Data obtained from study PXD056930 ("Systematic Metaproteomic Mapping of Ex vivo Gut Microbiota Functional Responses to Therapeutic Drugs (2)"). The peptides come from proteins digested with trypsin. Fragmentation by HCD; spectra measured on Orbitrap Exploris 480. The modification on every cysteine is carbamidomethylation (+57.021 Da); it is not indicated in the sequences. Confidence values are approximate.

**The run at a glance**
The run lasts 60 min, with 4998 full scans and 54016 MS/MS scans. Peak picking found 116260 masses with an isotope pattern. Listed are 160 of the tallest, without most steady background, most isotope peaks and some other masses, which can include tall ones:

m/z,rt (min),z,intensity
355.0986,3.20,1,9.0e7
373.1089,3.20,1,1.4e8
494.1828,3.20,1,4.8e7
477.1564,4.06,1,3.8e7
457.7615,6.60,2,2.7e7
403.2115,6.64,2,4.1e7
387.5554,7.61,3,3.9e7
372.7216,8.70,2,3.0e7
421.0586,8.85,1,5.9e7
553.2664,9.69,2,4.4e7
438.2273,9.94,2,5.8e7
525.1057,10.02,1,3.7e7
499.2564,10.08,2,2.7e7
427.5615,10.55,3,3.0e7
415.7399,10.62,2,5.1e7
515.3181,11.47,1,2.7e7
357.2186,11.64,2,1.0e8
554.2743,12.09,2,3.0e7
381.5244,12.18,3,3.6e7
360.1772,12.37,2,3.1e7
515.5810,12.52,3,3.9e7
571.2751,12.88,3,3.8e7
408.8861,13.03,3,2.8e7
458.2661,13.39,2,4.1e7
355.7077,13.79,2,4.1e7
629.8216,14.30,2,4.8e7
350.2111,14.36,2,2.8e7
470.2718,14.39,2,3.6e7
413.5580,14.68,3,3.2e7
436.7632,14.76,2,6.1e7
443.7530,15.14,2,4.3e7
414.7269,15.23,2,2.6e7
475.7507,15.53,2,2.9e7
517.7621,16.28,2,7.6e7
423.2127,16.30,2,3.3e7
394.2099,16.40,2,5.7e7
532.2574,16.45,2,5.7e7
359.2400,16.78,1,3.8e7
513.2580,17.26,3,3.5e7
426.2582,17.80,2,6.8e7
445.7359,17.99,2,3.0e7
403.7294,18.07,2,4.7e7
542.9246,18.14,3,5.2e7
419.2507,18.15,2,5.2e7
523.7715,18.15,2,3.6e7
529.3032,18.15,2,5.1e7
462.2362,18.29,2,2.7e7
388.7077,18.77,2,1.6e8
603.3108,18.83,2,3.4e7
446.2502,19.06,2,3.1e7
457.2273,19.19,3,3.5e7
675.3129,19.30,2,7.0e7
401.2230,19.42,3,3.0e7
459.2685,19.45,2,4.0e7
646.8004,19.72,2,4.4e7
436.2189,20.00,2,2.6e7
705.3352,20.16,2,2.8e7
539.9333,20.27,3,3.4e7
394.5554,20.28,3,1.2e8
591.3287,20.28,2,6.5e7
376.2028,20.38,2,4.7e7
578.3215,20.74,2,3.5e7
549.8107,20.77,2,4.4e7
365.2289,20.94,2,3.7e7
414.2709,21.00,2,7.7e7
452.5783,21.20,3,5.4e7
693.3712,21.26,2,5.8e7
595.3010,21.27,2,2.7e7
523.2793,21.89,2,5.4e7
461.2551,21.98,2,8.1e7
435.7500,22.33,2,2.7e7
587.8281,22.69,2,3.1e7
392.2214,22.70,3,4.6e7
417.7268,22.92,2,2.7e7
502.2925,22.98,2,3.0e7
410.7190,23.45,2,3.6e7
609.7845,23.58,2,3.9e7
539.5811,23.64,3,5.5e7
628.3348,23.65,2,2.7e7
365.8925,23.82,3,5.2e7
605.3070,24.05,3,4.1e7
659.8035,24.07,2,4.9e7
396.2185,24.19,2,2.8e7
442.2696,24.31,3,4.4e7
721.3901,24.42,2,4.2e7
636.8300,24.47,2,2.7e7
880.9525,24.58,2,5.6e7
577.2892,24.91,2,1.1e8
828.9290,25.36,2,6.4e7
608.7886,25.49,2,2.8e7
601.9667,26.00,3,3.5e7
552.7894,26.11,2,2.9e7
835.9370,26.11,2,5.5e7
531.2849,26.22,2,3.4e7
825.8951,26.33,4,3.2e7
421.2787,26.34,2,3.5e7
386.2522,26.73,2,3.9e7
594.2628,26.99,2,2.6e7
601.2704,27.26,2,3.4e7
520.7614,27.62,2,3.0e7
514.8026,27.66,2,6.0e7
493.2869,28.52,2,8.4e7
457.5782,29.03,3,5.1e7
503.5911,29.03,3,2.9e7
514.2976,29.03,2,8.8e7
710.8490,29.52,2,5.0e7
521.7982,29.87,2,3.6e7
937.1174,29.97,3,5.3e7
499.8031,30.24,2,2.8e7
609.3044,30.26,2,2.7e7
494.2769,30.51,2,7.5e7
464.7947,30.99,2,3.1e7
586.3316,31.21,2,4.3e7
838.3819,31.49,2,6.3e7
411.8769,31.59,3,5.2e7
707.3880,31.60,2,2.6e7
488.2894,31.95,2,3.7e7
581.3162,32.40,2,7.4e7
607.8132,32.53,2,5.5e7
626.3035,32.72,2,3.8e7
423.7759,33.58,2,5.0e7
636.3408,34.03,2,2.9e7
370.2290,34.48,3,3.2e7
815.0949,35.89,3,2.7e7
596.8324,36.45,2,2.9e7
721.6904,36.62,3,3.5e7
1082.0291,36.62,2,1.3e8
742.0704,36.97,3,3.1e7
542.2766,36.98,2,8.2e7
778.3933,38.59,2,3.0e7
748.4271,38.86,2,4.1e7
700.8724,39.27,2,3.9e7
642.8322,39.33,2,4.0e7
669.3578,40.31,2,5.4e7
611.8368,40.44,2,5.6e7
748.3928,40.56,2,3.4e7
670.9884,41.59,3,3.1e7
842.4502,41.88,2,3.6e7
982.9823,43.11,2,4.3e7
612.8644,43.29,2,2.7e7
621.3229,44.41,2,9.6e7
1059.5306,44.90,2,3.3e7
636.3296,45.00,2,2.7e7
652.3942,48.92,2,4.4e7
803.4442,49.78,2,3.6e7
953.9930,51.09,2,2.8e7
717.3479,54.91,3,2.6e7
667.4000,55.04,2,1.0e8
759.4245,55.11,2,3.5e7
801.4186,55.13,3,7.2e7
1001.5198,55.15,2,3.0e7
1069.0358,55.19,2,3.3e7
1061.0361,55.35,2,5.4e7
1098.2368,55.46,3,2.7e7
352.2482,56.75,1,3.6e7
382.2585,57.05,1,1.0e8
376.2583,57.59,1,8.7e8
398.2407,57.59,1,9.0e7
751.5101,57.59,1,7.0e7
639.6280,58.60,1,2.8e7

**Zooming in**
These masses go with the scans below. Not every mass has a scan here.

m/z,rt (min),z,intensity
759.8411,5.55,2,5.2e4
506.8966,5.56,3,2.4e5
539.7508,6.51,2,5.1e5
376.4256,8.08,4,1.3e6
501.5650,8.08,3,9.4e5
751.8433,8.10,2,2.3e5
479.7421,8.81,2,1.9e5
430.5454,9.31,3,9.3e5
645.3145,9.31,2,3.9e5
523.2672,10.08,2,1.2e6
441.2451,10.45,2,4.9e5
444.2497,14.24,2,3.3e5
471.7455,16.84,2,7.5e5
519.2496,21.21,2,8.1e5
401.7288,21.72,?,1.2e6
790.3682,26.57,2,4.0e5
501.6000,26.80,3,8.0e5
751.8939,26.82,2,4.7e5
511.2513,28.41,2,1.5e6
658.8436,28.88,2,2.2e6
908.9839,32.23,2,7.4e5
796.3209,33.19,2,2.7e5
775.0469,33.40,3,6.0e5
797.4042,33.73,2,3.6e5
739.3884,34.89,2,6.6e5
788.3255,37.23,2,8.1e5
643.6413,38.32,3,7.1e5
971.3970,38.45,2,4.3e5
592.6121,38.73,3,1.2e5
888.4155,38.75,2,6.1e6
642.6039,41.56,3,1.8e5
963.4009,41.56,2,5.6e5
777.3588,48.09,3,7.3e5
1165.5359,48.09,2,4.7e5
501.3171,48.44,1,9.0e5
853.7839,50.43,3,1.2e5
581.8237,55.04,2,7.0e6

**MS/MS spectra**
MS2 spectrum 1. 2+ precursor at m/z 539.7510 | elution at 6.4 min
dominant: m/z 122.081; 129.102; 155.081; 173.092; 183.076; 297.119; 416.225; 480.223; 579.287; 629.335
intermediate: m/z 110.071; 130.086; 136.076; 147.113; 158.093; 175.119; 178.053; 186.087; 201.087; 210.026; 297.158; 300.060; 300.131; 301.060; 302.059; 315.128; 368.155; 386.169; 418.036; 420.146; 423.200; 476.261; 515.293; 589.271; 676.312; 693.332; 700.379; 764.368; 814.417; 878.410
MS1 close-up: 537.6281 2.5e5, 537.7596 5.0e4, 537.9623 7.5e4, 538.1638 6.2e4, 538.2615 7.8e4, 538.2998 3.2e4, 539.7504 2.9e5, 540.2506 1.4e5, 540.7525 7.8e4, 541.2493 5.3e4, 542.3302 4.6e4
Likeliest peptide: EANANVGTM(+15.99)R - 0.99
Fragment assignments:
y1: 175.119
y3: 423.200
y4: 480.223
y5: 579.287
y6: 693.332
y7: 764.368
y8: 878.410
b2: 201.087
b3: 315.128
b4: 386.169
y1-NH3: 158.093
y4-CH4SO: 416.225
y5-CH4SO: 515.293
y6-CH4SO: 629.335
y6-NH3: 676.312
y8-CH4SO: 814.417
b2-H2O: 183.076
b3-H2O: 297.119
b4-H2O: 368.155
a2: 173.092
int. AN: 186.087
int. NAN: 300.131

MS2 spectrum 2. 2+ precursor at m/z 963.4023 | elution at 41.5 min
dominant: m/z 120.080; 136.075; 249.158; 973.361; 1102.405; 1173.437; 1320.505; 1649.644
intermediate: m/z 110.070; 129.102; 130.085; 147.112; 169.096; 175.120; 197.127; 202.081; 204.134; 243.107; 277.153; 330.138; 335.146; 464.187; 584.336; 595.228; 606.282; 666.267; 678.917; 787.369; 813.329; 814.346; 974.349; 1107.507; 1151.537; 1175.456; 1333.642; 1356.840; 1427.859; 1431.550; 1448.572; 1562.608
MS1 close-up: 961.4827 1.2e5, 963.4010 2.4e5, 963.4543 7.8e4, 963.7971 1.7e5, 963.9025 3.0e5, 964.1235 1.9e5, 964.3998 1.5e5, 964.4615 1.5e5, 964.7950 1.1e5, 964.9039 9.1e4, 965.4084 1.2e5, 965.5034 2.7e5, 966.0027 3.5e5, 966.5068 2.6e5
Likeliest peptide: YISNQFAECFAMECR - 0.99
Fragment assignments:
y1: 175.120
y2: 335.146
y3: 464.187
y4: 595.228
y5: 666.267
y6: 813.329
y7: 973.361
y8: 1102.405
y9: 1173.437
y10: 1320.505
y11: 1448.572
y12: 1562.608
y13: 1649.644
b2: 277.153
b5: 606.282
y11-NH3: 1431.550
a2: 249.158
int. SN: 202.081
int. NQ: 243.107
int. SNQ: 330.138
imm F: 120.080
imm Y: 136.075

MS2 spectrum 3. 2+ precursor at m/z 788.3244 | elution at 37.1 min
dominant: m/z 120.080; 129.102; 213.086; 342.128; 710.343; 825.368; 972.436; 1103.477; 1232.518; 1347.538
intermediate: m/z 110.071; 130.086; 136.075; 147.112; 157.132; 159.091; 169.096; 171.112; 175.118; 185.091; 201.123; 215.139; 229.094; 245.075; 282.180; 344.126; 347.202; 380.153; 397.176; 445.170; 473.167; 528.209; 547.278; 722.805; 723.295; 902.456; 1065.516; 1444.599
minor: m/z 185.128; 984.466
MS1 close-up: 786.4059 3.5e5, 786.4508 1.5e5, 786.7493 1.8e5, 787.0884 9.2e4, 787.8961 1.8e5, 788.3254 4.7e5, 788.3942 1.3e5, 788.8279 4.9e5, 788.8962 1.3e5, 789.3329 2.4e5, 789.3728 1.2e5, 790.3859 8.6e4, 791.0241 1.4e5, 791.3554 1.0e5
Likeliest peptide: MPDEMFDYAETAR - 0.99
Fragment assignments:
y1: 175.118
y3: 347.202
y5: 547.278
y6: 710.343
y7: 825.368
y8: 972.436
y9: 1103.477
y10: 1232.518
y11: 1347.538
y12: 1444.599
y12 2+: 722.805
b3: 344.126
b4: 473.167
a4: 445.170
int. PD-CO: 185.091
int. PD: 213.086
int. DE: 245.075
int. PDE: 342.128
imm F: 120.080
imm Y: 136.075

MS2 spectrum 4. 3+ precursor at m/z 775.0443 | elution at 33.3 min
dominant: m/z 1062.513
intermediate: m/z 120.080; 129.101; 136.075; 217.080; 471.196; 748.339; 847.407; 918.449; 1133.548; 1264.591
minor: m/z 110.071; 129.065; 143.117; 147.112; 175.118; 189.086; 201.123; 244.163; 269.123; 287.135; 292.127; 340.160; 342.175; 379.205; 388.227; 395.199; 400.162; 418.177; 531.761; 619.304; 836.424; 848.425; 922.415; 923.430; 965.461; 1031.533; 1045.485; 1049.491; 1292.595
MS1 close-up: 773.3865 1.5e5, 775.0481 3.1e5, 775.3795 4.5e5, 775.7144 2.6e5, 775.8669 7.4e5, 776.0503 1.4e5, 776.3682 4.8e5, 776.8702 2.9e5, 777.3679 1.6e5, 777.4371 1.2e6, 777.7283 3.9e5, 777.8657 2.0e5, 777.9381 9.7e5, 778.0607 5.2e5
Likeliest peptide: SEYQAGKGTPCLIAVEQDATGK - 0.90
Fragment assignments:
y1: 147.112
y6: 619.304
y7: 748.339
y8: 847.407
y9: 918.449
y10: 1031.533
b2: 217.080
b9: 922.415
b12: 1292.595
y1-H2O: 129.101
b18-H2O 2+: 965.461
a2: 189.086
a12: 1264.591
imm Y: 136.075

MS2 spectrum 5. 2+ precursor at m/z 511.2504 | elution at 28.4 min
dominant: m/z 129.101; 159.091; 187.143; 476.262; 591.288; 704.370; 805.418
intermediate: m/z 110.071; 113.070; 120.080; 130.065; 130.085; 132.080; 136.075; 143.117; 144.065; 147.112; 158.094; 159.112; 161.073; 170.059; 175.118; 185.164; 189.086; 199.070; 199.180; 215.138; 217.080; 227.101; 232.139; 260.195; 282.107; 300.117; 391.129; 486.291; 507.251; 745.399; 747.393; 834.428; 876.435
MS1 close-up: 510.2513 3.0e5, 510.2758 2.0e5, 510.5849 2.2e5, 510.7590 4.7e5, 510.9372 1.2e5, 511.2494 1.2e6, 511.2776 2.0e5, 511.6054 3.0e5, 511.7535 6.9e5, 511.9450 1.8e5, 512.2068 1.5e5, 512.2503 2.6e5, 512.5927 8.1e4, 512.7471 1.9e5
Likeliest peptide: DTTIDMLGR - 0.99
Fragment assignments:
y1: 175.118
y2: 232.139
y4: 476.262
y5: 591.288
y6: 704.370
y7: 805.418
b2: 217.080
y1-NH3: 158.094
b2-H2O: 199.070
b3-H2O: 300.117
a2: 189.086

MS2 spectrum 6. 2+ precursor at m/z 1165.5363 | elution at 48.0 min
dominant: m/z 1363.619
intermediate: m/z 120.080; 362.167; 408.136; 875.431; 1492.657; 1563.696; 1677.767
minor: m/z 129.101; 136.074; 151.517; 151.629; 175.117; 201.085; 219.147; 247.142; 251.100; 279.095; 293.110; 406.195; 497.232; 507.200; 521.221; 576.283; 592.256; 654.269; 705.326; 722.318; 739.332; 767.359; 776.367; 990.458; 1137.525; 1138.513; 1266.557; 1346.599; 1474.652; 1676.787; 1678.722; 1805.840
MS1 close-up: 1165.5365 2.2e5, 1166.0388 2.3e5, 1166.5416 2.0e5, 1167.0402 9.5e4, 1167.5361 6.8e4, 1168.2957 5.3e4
Likeliest peptide: FVDYELAEPEFDVAECQLR - 0.99
Fragment assignments:
y1: 175.117
y4: 576.283
y5: 705.326
y6: 776.367
y7: 875.431
y8: 990.458
y9: 1137.525
y10: 1266.557
y11: 1363.619
y12: 1492.657
y13: 1563.696
y14: 1676.787
y15: 1805.840
b2: 247.142
b3: 362.167
b5: 654.269
b6: 767.359
y11-NH3: 1346.599
y12-H2O: 1474.652
a2: 219.147
int. AE: 201.085
int. DY-CO: 251.100
int. DY: 279.095
int. YE: 293.110
int. YEL: 406.195
int. DYE: 408.136
int. VDYE: 507.200
int. DYEL: 521.221
imm F: 120.080
imm Y: 136.074

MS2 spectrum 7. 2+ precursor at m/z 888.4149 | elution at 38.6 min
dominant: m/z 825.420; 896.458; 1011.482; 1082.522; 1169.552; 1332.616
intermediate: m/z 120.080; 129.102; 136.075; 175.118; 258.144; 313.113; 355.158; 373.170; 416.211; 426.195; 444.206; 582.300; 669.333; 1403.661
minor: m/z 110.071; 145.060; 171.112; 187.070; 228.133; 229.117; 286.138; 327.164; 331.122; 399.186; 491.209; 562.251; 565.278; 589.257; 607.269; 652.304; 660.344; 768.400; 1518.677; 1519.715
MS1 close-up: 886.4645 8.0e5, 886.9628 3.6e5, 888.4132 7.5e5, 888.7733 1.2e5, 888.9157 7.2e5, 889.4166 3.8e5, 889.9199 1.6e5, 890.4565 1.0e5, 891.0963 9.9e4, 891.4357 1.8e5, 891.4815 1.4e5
Likeliest peptide: SGLDAYSADAGVSPYFR - 0.99
Fragment assignments:
y1: 175.118
y4: 582.300
y5: 669.333
y6: 768.400
y7: 825.420
y8: 896.458
y9: 1011.482
y10: 1082.522
y11: 1169.552
y12: 1332.616
y13: 1403.661
y14: 1518.677
b2: 145.060
b3: 258.144
b4: 373.170
b5: 444.206
b6: 607.269
y4-NH3: 565.278
y5-NH3: 652.304
b4-H2O: 355.158
b5-H2O: 426.195
b6-H2O: 589.257
a5: 416.211
int. GL: 171.112
int. DA: 187.070
int. AGV: 228.133
int. LD: 229.117
int. GLD: 286.138
imm F: 120.080
imm Y: 136.075

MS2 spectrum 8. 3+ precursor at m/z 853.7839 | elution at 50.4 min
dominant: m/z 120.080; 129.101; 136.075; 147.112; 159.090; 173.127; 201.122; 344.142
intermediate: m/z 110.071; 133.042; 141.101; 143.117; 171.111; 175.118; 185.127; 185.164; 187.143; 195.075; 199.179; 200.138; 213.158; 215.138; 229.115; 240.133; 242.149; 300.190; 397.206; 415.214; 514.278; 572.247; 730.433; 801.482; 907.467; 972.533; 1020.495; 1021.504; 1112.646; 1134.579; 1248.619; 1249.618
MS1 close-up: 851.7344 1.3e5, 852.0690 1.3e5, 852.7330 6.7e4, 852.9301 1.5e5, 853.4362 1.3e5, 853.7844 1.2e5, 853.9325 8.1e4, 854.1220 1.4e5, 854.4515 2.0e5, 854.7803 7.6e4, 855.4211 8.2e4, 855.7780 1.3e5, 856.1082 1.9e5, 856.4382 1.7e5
Likeliest peptide: TVVWNGPM(+15.99)GVFENPTLAAGTLAVAK - 0.90
Fragment assignments:
y1: 147.112
y8: 730.433
y9: 801.482
y12: 1112.646
b2: 201.122
b3: 300.190
y1-H2O: 129.101
y2-H2O: 200.138
a2: 173.127
int. AVA: 242.149
imm F: 120.080
imm W: 159.090

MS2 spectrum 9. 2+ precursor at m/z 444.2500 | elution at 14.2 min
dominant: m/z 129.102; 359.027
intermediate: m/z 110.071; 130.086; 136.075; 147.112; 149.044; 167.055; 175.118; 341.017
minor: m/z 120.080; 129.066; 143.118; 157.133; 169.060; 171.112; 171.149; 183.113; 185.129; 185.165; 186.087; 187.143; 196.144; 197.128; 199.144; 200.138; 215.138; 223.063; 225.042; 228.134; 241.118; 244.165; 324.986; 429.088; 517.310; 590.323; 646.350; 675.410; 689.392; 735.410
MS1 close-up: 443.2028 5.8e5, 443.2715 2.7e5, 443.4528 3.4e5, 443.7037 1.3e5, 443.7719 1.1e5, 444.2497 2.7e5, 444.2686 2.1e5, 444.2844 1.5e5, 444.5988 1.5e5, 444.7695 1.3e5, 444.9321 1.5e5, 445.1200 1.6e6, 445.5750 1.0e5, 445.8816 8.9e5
Likeliest peptide: QIESAAIR - 0.60 or another sequence or form - 0.40
Fragment assignments:
y1: 175.118
y5: 517.310
y6: 646.350

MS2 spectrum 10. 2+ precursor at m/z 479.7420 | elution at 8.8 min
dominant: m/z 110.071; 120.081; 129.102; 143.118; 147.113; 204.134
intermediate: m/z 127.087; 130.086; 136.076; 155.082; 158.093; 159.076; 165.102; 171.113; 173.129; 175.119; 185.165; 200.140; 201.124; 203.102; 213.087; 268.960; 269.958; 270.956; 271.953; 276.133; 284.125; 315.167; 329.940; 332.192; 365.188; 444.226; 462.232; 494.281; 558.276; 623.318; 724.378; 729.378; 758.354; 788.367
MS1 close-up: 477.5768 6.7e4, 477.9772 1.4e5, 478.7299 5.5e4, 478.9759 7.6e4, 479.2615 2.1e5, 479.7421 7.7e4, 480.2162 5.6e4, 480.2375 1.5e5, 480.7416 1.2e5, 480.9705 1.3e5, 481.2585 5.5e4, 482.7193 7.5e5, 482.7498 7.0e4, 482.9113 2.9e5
Likeliest peptide: GLTEM(+15.99)HVR - 0.90
Fragment assignments:
y1: 175.119
y4: 558.276
y6: 788.367
b2: 171.113
y1-NH3: 158.093
y4-CH4SO: 494.281
y6-CH4SO: 724.378
a2: 143.118
imm H: 110.071

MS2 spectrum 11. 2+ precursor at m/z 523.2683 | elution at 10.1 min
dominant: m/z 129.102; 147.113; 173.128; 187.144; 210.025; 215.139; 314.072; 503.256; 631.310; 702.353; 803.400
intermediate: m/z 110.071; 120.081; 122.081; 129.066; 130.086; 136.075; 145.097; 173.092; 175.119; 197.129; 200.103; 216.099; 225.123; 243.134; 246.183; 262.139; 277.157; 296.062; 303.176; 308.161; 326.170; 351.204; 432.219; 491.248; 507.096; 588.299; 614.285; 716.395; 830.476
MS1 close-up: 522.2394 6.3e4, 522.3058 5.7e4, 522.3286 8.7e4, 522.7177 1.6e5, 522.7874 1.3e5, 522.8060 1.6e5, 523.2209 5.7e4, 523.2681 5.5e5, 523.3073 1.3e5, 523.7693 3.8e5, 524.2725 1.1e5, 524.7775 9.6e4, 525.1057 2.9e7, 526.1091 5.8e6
Likeliest peptide: ELTAQAEQR - 0.99
Fragment assignments:
y1: 175.119
y2: 303.176
y3: 432.219
y4: 503.256
y5: 631.310
y6: 702.353
y7: 803.400
b2: 243.134
y5-NH3: 614.285
b2-H2O: 225.123
b3-H2O: 326.170
a2: 215.139

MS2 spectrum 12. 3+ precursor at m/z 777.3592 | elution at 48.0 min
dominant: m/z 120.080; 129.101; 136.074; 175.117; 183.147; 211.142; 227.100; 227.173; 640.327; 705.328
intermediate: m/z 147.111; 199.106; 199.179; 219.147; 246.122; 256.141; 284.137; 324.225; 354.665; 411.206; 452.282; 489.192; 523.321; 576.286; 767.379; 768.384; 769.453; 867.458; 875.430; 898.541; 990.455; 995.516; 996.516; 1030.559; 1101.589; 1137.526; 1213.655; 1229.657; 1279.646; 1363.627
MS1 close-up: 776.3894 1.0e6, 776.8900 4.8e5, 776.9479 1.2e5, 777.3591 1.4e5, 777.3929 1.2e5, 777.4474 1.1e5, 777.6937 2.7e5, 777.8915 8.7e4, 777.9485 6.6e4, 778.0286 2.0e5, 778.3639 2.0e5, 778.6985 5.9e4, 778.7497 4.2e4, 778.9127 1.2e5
The same neutral mass as scan 6, in a different charge state and at about the same time. Recurring here: scan 6's y1, y4, y5, y7, y8, y9 and y11.
Likeliest peptide: FVDYELAEPEFDVAECQLR - 0.90
Fragment assignments:
y1: 175.117
y4: 576.286
y5: 705.328
y7: 875.430
y8: 990.455
y9: 1137.526
y11: 1363.627
a2: 219.147
int. PEFD: 489.192
imm F: 120.080
imm Y: 136.074

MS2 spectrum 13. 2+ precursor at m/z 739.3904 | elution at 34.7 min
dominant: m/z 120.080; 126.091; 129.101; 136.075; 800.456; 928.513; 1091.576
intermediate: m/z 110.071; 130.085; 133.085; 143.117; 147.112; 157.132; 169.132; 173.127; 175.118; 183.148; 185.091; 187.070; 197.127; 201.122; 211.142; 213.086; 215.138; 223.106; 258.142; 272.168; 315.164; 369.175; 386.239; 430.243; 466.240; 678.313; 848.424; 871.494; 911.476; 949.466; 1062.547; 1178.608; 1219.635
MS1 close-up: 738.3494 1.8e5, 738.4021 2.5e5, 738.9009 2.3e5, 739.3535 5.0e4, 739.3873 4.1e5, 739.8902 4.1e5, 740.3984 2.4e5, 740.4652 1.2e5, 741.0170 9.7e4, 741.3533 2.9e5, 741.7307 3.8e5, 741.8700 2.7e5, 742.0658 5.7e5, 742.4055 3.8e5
Likeliest peptide: EGLSYGAGSGITLPR - 0.90
Fragment assignments:
y1: 175.118
y2: 272.168
y8: 800.456
y9: 871.494
y10: 928.513
y11: 1091.576
y12: 1178.608
b2: 187.070
b4-H2O: 369.175
int. LS-CO: 173.127
int. LP-CO: 183.148
int. IT-H2O: 197.127
int. LS: 201.122
int. LP: 211.142
int. IT: 215.138
int. GLS: 258.142
int. GSGI: 315.164
imm Y: 136.075

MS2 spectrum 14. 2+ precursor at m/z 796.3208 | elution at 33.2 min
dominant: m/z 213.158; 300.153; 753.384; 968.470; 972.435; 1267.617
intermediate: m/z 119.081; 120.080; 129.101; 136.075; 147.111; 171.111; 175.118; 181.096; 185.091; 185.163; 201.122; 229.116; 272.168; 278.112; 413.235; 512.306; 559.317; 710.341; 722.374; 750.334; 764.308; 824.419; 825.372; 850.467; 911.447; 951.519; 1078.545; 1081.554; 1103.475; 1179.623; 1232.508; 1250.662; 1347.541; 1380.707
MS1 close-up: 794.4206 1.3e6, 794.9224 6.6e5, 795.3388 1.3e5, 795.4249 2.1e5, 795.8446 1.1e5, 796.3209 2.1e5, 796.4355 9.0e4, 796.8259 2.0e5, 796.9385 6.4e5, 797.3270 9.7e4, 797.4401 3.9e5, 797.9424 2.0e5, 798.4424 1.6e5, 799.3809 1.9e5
Against scan 3, this peptide measures about 15.99 Da heavier. Shared peaks include that scan's y1, y6, y7, y8, y9, y10 and y11.
Likeliest peptide: M(+15.99)PDEMFDYAETAR - 0.99
Fragment assignments:
y1: 175.118
y6: 710.341
y7: 825.372
y8: 972.435
y9: 1103.475
y10: 1232.508
y11: 1347.541
b2-CH4SO: 181.096
imm F: 120.080
imm Y: 136.075
Looks chimeric with: LVIGEIGSAPSPEAPR, charge 2, m/z 796.94; its peaks: b2 213.158, y2 272.168, b5 512.306, y7 753.384, y8 824.419, y9 911.447, y10 968.470, y11 1081.554, b13 1250.662, y13 1267.617, y14 1380.707

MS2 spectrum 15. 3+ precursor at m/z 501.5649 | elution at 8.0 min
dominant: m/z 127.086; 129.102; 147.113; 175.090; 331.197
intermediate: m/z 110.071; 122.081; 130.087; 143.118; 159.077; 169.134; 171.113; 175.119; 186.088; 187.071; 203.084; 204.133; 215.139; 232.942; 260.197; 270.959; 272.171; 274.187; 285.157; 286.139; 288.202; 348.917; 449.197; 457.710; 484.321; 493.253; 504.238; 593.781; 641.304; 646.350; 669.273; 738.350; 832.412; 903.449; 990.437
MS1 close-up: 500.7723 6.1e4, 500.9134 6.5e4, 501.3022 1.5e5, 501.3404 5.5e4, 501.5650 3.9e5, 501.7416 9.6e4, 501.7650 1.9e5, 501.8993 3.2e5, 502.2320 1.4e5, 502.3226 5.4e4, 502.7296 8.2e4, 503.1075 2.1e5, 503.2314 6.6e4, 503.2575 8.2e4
Likeliest peptide: AMNPVDHPHGGGEGK - 0.99
Fragment assignments:
y1: 147.113
y2: 204.133
y6: 504.238
y7: 641.304
y8: 738.350
y10: 990.437
y12 2+: 593.781
b2: 203.084
y1-H2O: 129.102
y1-NH3: 130.087
a2: 175.090
imm H: 110.071

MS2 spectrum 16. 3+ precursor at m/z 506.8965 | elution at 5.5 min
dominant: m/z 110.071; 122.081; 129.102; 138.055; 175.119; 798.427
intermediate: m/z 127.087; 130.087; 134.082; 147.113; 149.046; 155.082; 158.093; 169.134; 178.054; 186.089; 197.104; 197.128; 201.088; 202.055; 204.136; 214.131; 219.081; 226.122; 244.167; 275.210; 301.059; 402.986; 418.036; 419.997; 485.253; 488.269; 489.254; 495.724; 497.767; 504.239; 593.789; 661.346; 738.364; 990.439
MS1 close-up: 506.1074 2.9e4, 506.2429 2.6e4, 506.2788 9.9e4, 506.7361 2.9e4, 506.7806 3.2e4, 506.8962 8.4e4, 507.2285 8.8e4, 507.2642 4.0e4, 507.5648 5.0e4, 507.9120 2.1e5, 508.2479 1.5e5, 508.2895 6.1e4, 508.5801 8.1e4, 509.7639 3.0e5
Against scan 15, this peptide measures about 15.99 Da heavier. Shared peaks include that scan's y1, y2, y6, y8, y10 and y12 2+. Moved by the same mass: scan 15's b2 to 219.081.
Likeliest peptide: AM(+15.99)NPVDHPHGGGEGK - 0.99
Fragment assignments:
y1: 147.113
y2: 204.136
y6: 504.239
y8: 738.364
y10: 990.439
y10 2+: 495.724
y12 2+: 593.789
b2: 219.081
y1-H2O: 129.102
y1-NH3: 130.087
b2-CH4SO: 155.082
imm H: 110.071

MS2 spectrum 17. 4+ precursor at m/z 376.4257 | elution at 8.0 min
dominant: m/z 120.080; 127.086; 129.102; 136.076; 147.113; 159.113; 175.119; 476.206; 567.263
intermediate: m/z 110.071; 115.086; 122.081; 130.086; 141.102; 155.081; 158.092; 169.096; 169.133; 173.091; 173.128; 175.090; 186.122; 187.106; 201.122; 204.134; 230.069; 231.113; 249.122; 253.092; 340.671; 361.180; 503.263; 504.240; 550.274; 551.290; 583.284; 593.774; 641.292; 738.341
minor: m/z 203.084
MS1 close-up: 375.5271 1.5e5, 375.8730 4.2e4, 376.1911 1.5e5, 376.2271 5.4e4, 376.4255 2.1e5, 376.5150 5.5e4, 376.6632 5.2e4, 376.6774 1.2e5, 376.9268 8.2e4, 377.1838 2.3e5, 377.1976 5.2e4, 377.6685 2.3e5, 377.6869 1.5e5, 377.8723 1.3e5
Same neutral mass as scan 15, at another charge and at about the same time. The peaks in common include that scan's b2, y1, y2, y6, y7, y8 and y12 2+.
Likeliest peptide: AMNPVDHPHGGGEGK - 0.99
Fragment assignments:
y1: 147.113
y2: 204.134
y6: 504.240
y7: 641.292
y8: 738.341
y12 2+: 593.774
b2: 203.084
y1-H2O: 129.102
y1-NH3: 130.086
y2-H2O: 186.122
y2-NH3: 187.106
a2: 175.090
imm H: 110.071

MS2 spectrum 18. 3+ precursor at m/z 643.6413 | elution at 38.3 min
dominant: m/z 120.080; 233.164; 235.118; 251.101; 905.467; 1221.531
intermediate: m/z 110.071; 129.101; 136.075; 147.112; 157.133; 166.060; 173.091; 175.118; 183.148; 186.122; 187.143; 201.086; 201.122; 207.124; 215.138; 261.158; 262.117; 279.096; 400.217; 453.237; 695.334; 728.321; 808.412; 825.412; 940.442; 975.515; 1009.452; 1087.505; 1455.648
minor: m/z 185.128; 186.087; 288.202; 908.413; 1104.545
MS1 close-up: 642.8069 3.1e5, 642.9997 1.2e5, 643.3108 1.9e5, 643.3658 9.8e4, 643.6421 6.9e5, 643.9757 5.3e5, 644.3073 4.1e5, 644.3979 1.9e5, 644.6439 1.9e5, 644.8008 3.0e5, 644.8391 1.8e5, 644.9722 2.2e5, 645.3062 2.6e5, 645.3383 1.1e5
Likeliest peptide: LFNVPHPDEGEGSFLDR - 0.90
Fragment assignments:
y1: 175.118
y9: 1009.452
y11: 1221.531
y13: 1455.648
y13 2+: 728.321
y16 2+: 908.413
b2: 261.158
a2: 233.164
imm H: 110.071
imm F: 120.080

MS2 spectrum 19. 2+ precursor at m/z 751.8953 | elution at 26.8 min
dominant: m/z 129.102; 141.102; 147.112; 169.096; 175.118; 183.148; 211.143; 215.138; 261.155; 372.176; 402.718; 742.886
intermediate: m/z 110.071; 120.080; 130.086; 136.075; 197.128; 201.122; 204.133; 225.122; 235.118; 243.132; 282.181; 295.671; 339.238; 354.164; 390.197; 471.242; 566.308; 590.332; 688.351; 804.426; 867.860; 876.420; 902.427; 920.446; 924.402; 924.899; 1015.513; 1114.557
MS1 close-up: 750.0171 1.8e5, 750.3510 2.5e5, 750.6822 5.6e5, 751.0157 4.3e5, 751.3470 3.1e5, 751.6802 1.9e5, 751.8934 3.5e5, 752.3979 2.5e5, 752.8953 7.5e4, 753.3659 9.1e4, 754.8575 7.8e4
Likeliest peptide: EIEVIDVDTTGRR - 0.99
Fragment assignments:
y1: 175.118
y5: 590.332
y7: 804.426
y7 2+: 402.718
y10 2+: 566.308
b2: 243.132
b3: 372.176
b4: 471.242
y8-NH3: 902.427
y9-NH3: 1015.513
b2-H2O: 225.122
b3-H2O: 354.164
a2: 215.138
prec-H2O 2+: 742.886

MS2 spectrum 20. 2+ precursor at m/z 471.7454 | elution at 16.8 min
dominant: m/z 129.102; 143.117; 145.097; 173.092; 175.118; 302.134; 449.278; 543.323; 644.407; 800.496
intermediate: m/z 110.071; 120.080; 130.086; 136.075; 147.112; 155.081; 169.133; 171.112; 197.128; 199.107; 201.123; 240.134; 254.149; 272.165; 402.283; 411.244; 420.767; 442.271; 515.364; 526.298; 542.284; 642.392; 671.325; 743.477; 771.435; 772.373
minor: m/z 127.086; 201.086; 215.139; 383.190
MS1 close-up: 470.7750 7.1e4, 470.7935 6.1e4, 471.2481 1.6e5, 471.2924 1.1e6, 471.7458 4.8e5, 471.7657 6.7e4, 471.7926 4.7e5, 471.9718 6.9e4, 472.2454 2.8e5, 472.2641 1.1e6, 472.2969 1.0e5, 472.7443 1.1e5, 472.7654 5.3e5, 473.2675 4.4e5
Relative to scan 10, the neutral mass is about 15.99 Da lighter. The peaks in common include scan 10's b2 and y1. Shifted by that mass: that scan's y4 to 542.284, y6 to 772.373.
Likeliest peptide: GLTEMHVR - 0.99
Fragment assignments:
y1: 175.118
y3: 411.244
y4: 542.284
y5: 671.325
y6: 772.373
b2: 171.112
b3-H2O: 254.149
b4-H2O: 383.190
a2: 143.117
imm H: 110.071

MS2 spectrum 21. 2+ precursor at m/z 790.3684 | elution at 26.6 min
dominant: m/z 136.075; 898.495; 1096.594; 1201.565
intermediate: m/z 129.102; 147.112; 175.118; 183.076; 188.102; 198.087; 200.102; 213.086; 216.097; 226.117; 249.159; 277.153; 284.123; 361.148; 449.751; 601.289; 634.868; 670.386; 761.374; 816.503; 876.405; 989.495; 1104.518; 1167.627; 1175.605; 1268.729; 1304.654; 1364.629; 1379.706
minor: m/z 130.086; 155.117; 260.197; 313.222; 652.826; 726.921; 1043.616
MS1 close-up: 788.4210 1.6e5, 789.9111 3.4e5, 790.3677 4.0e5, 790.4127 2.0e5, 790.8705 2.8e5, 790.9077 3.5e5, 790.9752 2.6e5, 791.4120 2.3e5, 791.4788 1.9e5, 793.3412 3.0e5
Likeliest peptide: NTYPDLDETEGVAR - 0.99
Fragment assignments:
y1: 175.118
y7: 761.374
y8: 876.405
y9: 989.495
y10: 1104.518
y11: 1201.565
y11 2+: 601.289
y12: 1364.629
b2: 216.097
b2-H2O: 198.087
b3-H2O: 361.148
a2: 188.102
int. PD: 213.086
imm Y: 136.075
Looks chimeric with: AQPDAPTPPSSELIR, charge 2, m/z 789.91; its peaks: b2 200.102, y8 898.495, y10 1096.594, y11 1167.627, y13 1379.706

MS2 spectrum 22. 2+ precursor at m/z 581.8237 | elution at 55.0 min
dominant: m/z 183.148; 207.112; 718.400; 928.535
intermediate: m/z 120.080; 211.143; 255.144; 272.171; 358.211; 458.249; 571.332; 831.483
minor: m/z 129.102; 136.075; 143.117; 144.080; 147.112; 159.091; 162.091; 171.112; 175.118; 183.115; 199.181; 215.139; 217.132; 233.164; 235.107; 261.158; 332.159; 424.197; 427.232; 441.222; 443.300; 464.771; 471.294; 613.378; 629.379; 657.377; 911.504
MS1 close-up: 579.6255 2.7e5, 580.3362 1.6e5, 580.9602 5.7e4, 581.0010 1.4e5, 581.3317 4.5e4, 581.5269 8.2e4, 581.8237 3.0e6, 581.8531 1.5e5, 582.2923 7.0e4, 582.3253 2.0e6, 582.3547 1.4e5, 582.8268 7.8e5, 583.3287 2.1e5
Likeliest peptide: SFPIFLWPR - 0.99
Fragment assignments:
y1: 175.118
y2: 272.171
y3: 458.249
y4: 571.332
y5: 718.400
y6: 831.483
y7: 928.535
y7 2+: 464.771
b2: 235.107
b3: 332.159
y2-NH3: 255.144
y3-NH3: 441.222
y7-NH3: 911.504
b4-H2O: 427.232
a2: 207.112
int. PI-CO: 183.148
int. PI: 211.143
int. IF-CO: 233.164
int. IF: 261.158
int. FPI: 358.211
int. PIFL: 471.294
int. PIFLW: 657.377
imm F: 120.080
imm W: 159.091

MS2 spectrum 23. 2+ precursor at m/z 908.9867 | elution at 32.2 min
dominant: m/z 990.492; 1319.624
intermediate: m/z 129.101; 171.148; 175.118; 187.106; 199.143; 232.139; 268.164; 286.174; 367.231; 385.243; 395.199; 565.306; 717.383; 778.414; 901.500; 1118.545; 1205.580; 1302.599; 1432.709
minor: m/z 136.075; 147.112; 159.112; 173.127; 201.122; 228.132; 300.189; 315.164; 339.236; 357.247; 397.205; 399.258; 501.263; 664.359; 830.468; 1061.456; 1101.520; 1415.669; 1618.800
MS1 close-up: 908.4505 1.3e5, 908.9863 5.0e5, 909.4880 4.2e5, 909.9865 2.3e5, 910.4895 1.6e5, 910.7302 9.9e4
Likeliest peptide: VVSVINSQPDNVGLYGR - 0.90
Fragment assignments:
y1: 175.118
y2: 232.139
y3: 395.199
y5: 565.306
y7: 778.414
y9: 990.492
y10: 1118.545
y11: 1205.580
y12: 1319.624
y13: 1432.709
y15: 1618.800
b2: 199.143
b3: 286.174
b4: 385.243
y10-NH3: 1101.520
y12-NH3: 1302.599
y13-NH3: 1415.669
b3-H2O: 268.164
b4-H2O: 367.231
a2: 171.148
a4: 357.247
int. VS-CO: 159.112
int. VS: 187.106
int. IN: 228.132
int. SVI: 300.189
int. VSVI: 399.258
imm Y: 136.075
Looks chimeric with: SLNPDECVAIGASIQGGK, charge 2, m/z 908.45; its peaks: y1 147.112, b2 201.122, b3 315.164, y8 717.383, y9 830.468, y10 901.500

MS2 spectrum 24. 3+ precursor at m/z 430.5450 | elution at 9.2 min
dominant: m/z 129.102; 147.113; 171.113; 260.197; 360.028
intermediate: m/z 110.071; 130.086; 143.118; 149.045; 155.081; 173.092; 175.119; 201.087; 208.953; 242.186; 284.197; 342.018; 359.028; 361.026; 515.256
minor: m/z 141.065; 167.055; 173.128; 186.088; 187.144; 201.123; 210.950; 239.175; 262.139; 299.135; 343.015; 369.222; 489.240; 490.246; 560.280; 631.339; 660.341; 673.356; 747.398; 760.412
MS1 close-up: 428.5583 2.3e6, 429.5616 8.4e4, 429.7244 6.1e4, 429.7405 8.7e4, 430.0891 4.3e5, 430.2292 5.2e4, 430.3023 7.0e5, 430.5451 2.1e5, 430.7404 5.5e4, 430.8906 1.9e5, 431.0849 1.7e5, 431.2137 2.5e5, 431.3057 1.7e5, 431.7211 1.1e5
Likeliest peptide: AEEAEAAKVEDK - 0.90
Fragment assignments:
y1: 147.113
y2: 262.139
y4: 490.246
y7: 760.412
b2: 201.087
y1-H2O: 129.102
y1-NH3: 130.086
a2: 173.092

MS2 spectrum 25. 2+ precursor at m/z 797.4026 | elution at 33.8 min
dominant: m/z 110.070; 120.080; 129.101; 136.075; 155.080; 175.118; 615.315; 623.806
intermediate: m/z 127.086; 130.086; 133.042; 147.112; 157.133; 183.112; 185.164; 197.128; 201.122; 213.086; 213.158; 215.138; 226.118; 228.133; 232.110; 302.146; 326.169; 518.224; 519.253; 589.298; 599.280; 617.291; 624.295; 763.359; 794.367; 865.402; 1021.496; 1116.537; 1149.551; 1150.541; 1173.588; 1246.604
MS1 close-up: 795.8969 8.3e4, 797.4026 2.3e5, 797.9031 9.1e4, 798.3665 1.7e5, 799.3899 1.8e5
Likeliest peptide: VTFPGAGVAGICTSEK - 0.90
Fragment assignments:
y1: 147.112
y7: 794.367
y8: 865.402
y10: 1021.496
y12: 1149.551
y13: 1246.604
y13 2+: 623.806
b2: 201.122
y1-H2O: 129.101
y1-NH3: 130.086
b2-H2O: 183.112
int. PGA: 226.118
int. AGV: 228.133
int. FPG: 302.146
imm F: 120.080
imm C(cam): 133.042

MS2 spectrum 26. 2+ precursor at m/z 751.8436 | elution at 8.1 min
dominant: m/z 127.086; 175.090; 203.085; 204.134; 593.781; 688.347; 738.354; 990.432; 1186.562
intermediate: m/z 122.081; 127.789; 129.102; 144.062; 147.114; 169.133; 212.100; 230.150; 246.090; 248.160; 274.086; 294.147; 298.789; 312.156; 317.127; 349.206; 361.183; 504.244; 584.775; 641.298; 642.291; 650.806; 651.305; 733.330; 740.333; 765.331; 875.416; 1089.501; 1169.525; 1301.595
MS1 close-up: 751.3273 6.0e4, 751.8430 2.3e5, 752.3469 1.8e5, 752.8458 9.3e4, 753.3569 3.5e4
Same neutral mass as scan 15, at another charge and at about the same time. Recurring here: that scan's b2, y1, y2, y6, y7, y8, y10 and y12 2+.
Likeliest peptide: AMNPVDHPHGGGEGK - 0.99
Fragment assignments:
y1: 147.114
y2: 204.134
y6: 504.244
y7: 641.298
y8: 738.354
y9: 875.416
y10: 990.432
y11: 1089.501
y12: 1186.562
y12 2+: 593.781
y13 2+: 650.806
b2: 203.085
b3: 317.127
b7: 765.331
y1-H2O: 129.102
y12-NH3: 1169.525
y12-H2O 2+: 584.775
y13-NH3 2+: 642.291
a2: 175.090
int. MN: 246.090
int. PVD: 312.156
y13 2+ iso1: 651.305

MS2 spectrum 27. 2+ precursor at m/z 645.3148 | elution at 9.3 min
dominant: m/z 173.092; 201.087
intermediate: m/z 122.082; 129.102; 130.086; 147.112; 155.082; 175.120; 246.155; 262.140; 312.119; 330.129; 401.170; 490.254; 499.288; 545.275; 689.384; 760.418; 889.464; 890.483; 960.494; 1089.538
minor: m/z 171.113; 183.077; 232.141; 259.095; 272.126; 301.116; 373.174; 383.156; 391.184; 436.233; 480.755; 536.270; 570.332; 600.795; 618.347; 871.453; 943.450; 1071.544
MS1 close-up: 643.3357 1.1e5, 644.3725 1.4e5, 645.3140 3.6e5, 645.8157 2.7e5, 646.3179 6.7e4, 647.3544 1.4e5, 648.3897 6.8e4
Same neutral mass as scan 24, at another charge and at about the same time. Recurring here: that scan's b2, y1, y2, y4 and y7.
Likeliest peptide: AEEAEAAKVEDK - 0.99
Fragment assignments:
y1: 147.112
y2: 262.140
y3: 391.184
y4: 490.254
y5: 618.347
y6: 689.384
y7: 760.418
y8: 889.464
y9: 960.494
y9 2+: 480.755
y10: 1089.538
y10 2+: 545.275
b2: 201.087
b3: 330.129
b4: 401.170
y1-H2O: 129.102
y1-NH3: 130.086
y3-H2O: 373.174
y8-H2O: 871.453
y8-H2O 2+: 436.233
y10-H2O: 1071.544
y10-H2O 2+: 536.270
y11-H2O 2+: 600.795
b2-H2O: 183.077
b3-H2O: 312.119
b4-H2O: 383.156
a2: 173.092
int. EE: 259.095
int. AEA: 272.126

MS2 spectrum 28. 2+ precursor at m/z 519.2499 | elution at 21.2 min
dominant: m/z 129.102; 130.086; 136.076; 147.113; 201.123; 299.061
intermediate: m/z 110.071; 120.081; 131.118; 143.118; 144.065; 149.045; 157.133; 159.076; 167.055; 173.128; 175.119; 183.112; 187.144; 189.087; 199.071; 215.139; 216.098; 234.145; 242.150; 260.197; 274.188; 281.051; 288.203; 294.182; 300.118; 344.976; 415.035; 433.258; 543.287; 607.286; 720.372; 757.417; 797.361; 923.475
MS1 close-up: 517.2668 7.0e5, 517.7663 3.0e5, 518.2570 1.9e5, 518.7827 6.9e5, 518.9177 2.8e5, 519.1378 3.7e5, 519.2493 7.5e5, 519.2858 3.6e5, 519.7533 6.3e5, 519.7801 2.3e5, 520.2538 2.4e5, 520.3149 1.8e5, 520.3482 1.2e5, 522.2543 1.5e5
Relative to scan 5, this peptide measures about 16.00 Da heavier. The peaks in common include scan 5's y1. Shifted by that mass: scan 5's y5 to 607.286, y6 to 720.372.
Likeliest peptide: DTTIDM(+15.99)LGR - 0.90
Fragment assignments:
y1: 175.119
y5: 607.286
y6: 720.372
y5-CH4SO: 543.287
y7-CH4SO: 757.417
b2-H2O: 199.071
b3-H2O: 300.118
a2: 189.087

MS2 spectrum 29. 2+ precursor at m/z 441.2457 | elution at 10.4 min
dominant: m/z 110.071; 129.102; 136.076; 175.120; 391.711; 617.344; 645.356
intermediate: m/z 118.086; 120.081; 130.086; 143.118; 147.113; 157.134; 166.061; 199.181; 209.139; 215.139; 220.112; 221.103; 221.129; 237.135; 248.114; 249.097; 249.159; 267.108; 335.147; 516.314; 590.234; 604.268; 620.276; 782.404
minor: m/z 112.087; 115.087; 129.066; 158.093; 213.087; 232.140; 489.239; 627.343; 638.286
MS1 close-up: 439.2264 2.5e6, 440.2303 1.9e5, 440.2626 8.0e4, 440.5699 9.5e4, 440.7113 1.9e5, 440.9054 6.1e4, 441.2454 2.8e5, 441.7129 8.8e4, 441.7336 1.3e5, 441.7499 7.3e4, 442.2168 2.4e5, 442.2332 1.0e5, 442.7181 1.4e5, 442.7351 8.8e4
Likeliest peptide: VHELVER - 0.80 or another sequence or form - 0.20
Fragment assignments:
y1: 175.120
y4: 516.314
y5: 645.356
y6 2+: 391.711
b2: 237.135
y1-NH3: 158.093
y5-H2O: 627.343
a2: 209.139
imm H: 110.071
imm R-NH3: 112.087

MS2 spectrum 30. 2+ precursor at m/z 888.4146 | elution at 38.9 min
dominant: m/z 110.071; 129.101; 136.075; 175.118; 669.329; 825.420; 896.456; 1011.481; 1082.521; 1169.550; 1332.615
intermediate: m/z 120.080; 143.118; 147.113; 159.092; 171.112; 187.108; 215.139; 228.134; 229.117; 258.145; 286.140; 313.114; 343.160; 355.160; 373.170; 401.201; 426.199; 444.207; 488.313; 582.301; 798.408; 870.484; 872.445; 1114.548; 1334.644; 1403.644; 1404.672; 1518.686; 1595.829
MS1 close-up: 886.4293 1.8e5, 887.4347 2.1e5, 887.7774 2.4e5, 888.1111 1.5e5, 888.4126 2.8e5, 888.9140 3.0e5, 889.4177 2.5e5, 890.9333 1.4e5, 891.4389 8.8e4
Same precursor as scan 7 and at about the same time. Recurring here: scan 7's y7, y8, y9, y10, y11, y12, y13 and y14.
Likeliest peptide: SGLDAYSADAGVSPYFR - 0.99
Fragment assignments:
y1: 175.118
y4: 582.301
y5: 669.329
y7: 825.420
y8: 896.456
y9: 1011.481
y10: 1082.521
y11: 1169.550
y12: 1332.615
y13: 1403.644
y14: 1518.686
b3: 258.145
b4: 373.170
b5: 444.207
b4-H2O: 355.160
b5-H2O: 426.199
int. GL-CO: 143.118
int. GL: 171.112
int. VS: 187.108
int. AGV: 228.134
int. LD: 229.117
int. GLD: 286.140
int. DAGV: 343.160
imm F: 120.080
imm Y: 136.075

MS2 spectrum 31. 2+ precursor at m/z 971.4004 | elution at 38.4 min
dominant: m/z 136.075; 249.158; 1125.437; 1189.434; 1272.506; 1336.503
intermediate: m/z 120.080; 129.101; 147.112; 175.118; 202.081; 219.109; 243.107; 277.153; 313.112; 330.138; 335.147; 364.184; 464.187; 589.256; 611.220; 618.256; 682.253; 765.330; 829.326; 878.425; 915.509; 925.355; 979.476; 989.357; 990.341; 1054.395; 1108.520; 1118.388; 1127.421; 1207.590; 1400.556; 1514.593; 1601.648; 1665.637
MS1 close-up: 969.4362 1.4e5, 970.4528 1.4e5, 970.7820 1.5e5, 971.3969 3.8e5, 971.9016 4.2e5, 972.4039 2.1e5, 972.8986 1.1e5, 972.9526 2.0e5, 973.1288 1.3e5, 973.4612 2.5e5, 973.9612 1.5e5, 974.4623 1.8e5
Compared with scan 2, this peptide measures about 16.00 Da heavier. Recurring here: scan 2's b2, y1, y2 and y3. Shifted by that mass: scan 2's y4 to 611.220, y5 to 682.253, y6 to 829.326, y7 to 989.357, y8 to 1118.388.
Likeliest peptide: YISNQFAECFAM(+15.99)ECR - 0.99
Fragment assignments:
y1: 175.118
y2: 335.147
y3: 464.187
y4: 611.220
y5: 682.253
y6: 829.326
y7: 989.357
y8: 1118.388
y9: 1189.434
y10: 1336.503
y13: 1665.637
b2: 277.153
b3: 364.184
y6-CH4SO: 765.330
y7-CH4SO: 925.355
y8-CH4SO: 1054.395
y9-CH4SO: 1125.437
y10-CH4SO: 1272.506
y11-CH4SO: 1400.556
y12-CH4SO: 1514.593
b5-NH3: 589.256
a2: 249.158
int. SN: 202.081
int. NQ: 243.107
int. SNQ: 330.138
imm F: 120.080
imm Y: 136.075

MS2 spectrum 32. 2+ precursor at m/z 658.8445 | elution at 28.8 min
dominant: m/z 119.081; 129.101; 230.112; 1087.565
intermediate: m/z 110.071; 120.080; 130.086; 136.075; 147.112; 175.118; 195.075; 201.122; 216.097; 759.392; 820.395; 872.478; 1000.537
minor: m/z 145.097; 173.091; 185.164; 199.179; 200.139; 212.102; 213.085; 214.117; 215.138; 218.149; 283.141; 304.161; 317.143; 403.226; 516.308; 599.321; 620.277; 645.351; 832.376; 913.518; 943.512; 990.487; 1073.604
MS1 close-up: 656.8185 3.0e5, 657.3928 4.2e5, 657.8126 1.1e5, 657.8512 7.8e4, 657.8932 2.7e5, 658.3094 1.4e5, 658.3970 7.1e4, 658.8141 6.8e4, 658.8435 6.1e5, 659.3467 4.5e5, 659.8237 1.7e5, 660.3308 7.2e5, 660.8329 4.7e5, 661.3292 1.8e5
Likeliest peptide: TQSGALNELVER - 0.99
Fragment assignments:
y1: 175.118
y2: 304.161
y3: 403.226
y4: 516.308
y5: 645.351
y6: 759.392
y7: 872.478
y8: 943.512
y9: 1000.537
y10: 1087.565
b2: 230.112
b3: 317.143
b2-H2O: 212.102
b2-NH3: 213.085
int. QS: 216.097

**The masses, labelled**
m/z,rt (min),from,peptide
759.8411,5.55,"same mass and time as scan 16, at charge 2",AM(+15.99)NPVDHPHGGGEGK
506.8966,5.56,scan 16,AM(+15.99)NPVDHPHGGGEGK
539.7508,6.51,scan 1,EANANVGTM(+15.99)R
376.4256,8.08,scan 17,AMNPVDHPHGGGEGK
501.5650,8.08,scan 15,AMNPVDHPHGGGEGK
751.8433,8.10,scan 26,AMNPVDHPHGGGEGK
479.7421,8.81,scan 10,GLTEM(+15.99)HVR
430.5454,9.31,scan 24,AEEAEAAKVEDK
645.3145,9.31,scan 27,AEEAEAAKVEDK
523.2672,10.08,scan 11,ELTAQAEQR
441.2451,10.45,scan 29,VHELVER (uncertain)
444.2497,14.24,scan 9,QIESAAIR (uncertain)
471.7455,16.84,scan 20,GLTEMHVR
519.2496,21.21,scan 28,DTTIDM(+15.99)LGR
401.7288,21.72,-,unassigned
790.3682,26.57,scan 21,NTYPDLDETEGVAR
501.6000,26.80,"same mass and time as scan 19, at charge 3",EIEVIDVDTTGRR
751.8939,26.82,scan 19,EIEVIDVDTTGRR
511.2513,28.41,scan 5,DTTIDMLGR
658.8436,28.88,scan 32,TQSGALNELVER
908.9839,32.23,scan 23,VVSVINSQPDNVGLYGR
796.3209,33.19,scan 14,M(+15.99)PDEMFDYAETAR
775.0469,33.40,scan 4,SEYQAGKGTPCLIAVEQDATGK
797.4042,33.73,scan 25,VTFPGAGVAGICTSEK
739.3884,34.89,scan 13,EGLSYGAGSGITLPR
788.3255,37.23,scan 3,MPDEMFDYAETAR
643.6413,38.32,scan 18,LFNVPHPDEGEGSFLDR
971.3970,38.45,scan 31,YISNQFAECFAM(+15.99)ECR
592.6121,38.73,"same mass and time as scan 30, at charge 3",SGLDAYSADAGVSPYFR
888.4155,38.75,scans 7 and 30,SGLDAYSADAGVSPYFR
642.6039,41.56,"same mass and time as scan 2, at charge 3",YISNQFAECFAMECR
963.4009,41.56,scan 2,YISNQFAECFAMECR
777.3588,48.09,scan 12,FVDYELAEPEFDVAECQLR
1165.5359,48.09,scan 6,FVDYELAEPEFDVAECQLR
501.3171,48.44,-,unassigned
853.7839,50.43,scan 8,TVVWNGPM(+15.99)GVFENPTLAAGTLAVAK
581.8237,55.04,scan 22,SFPIFLWPR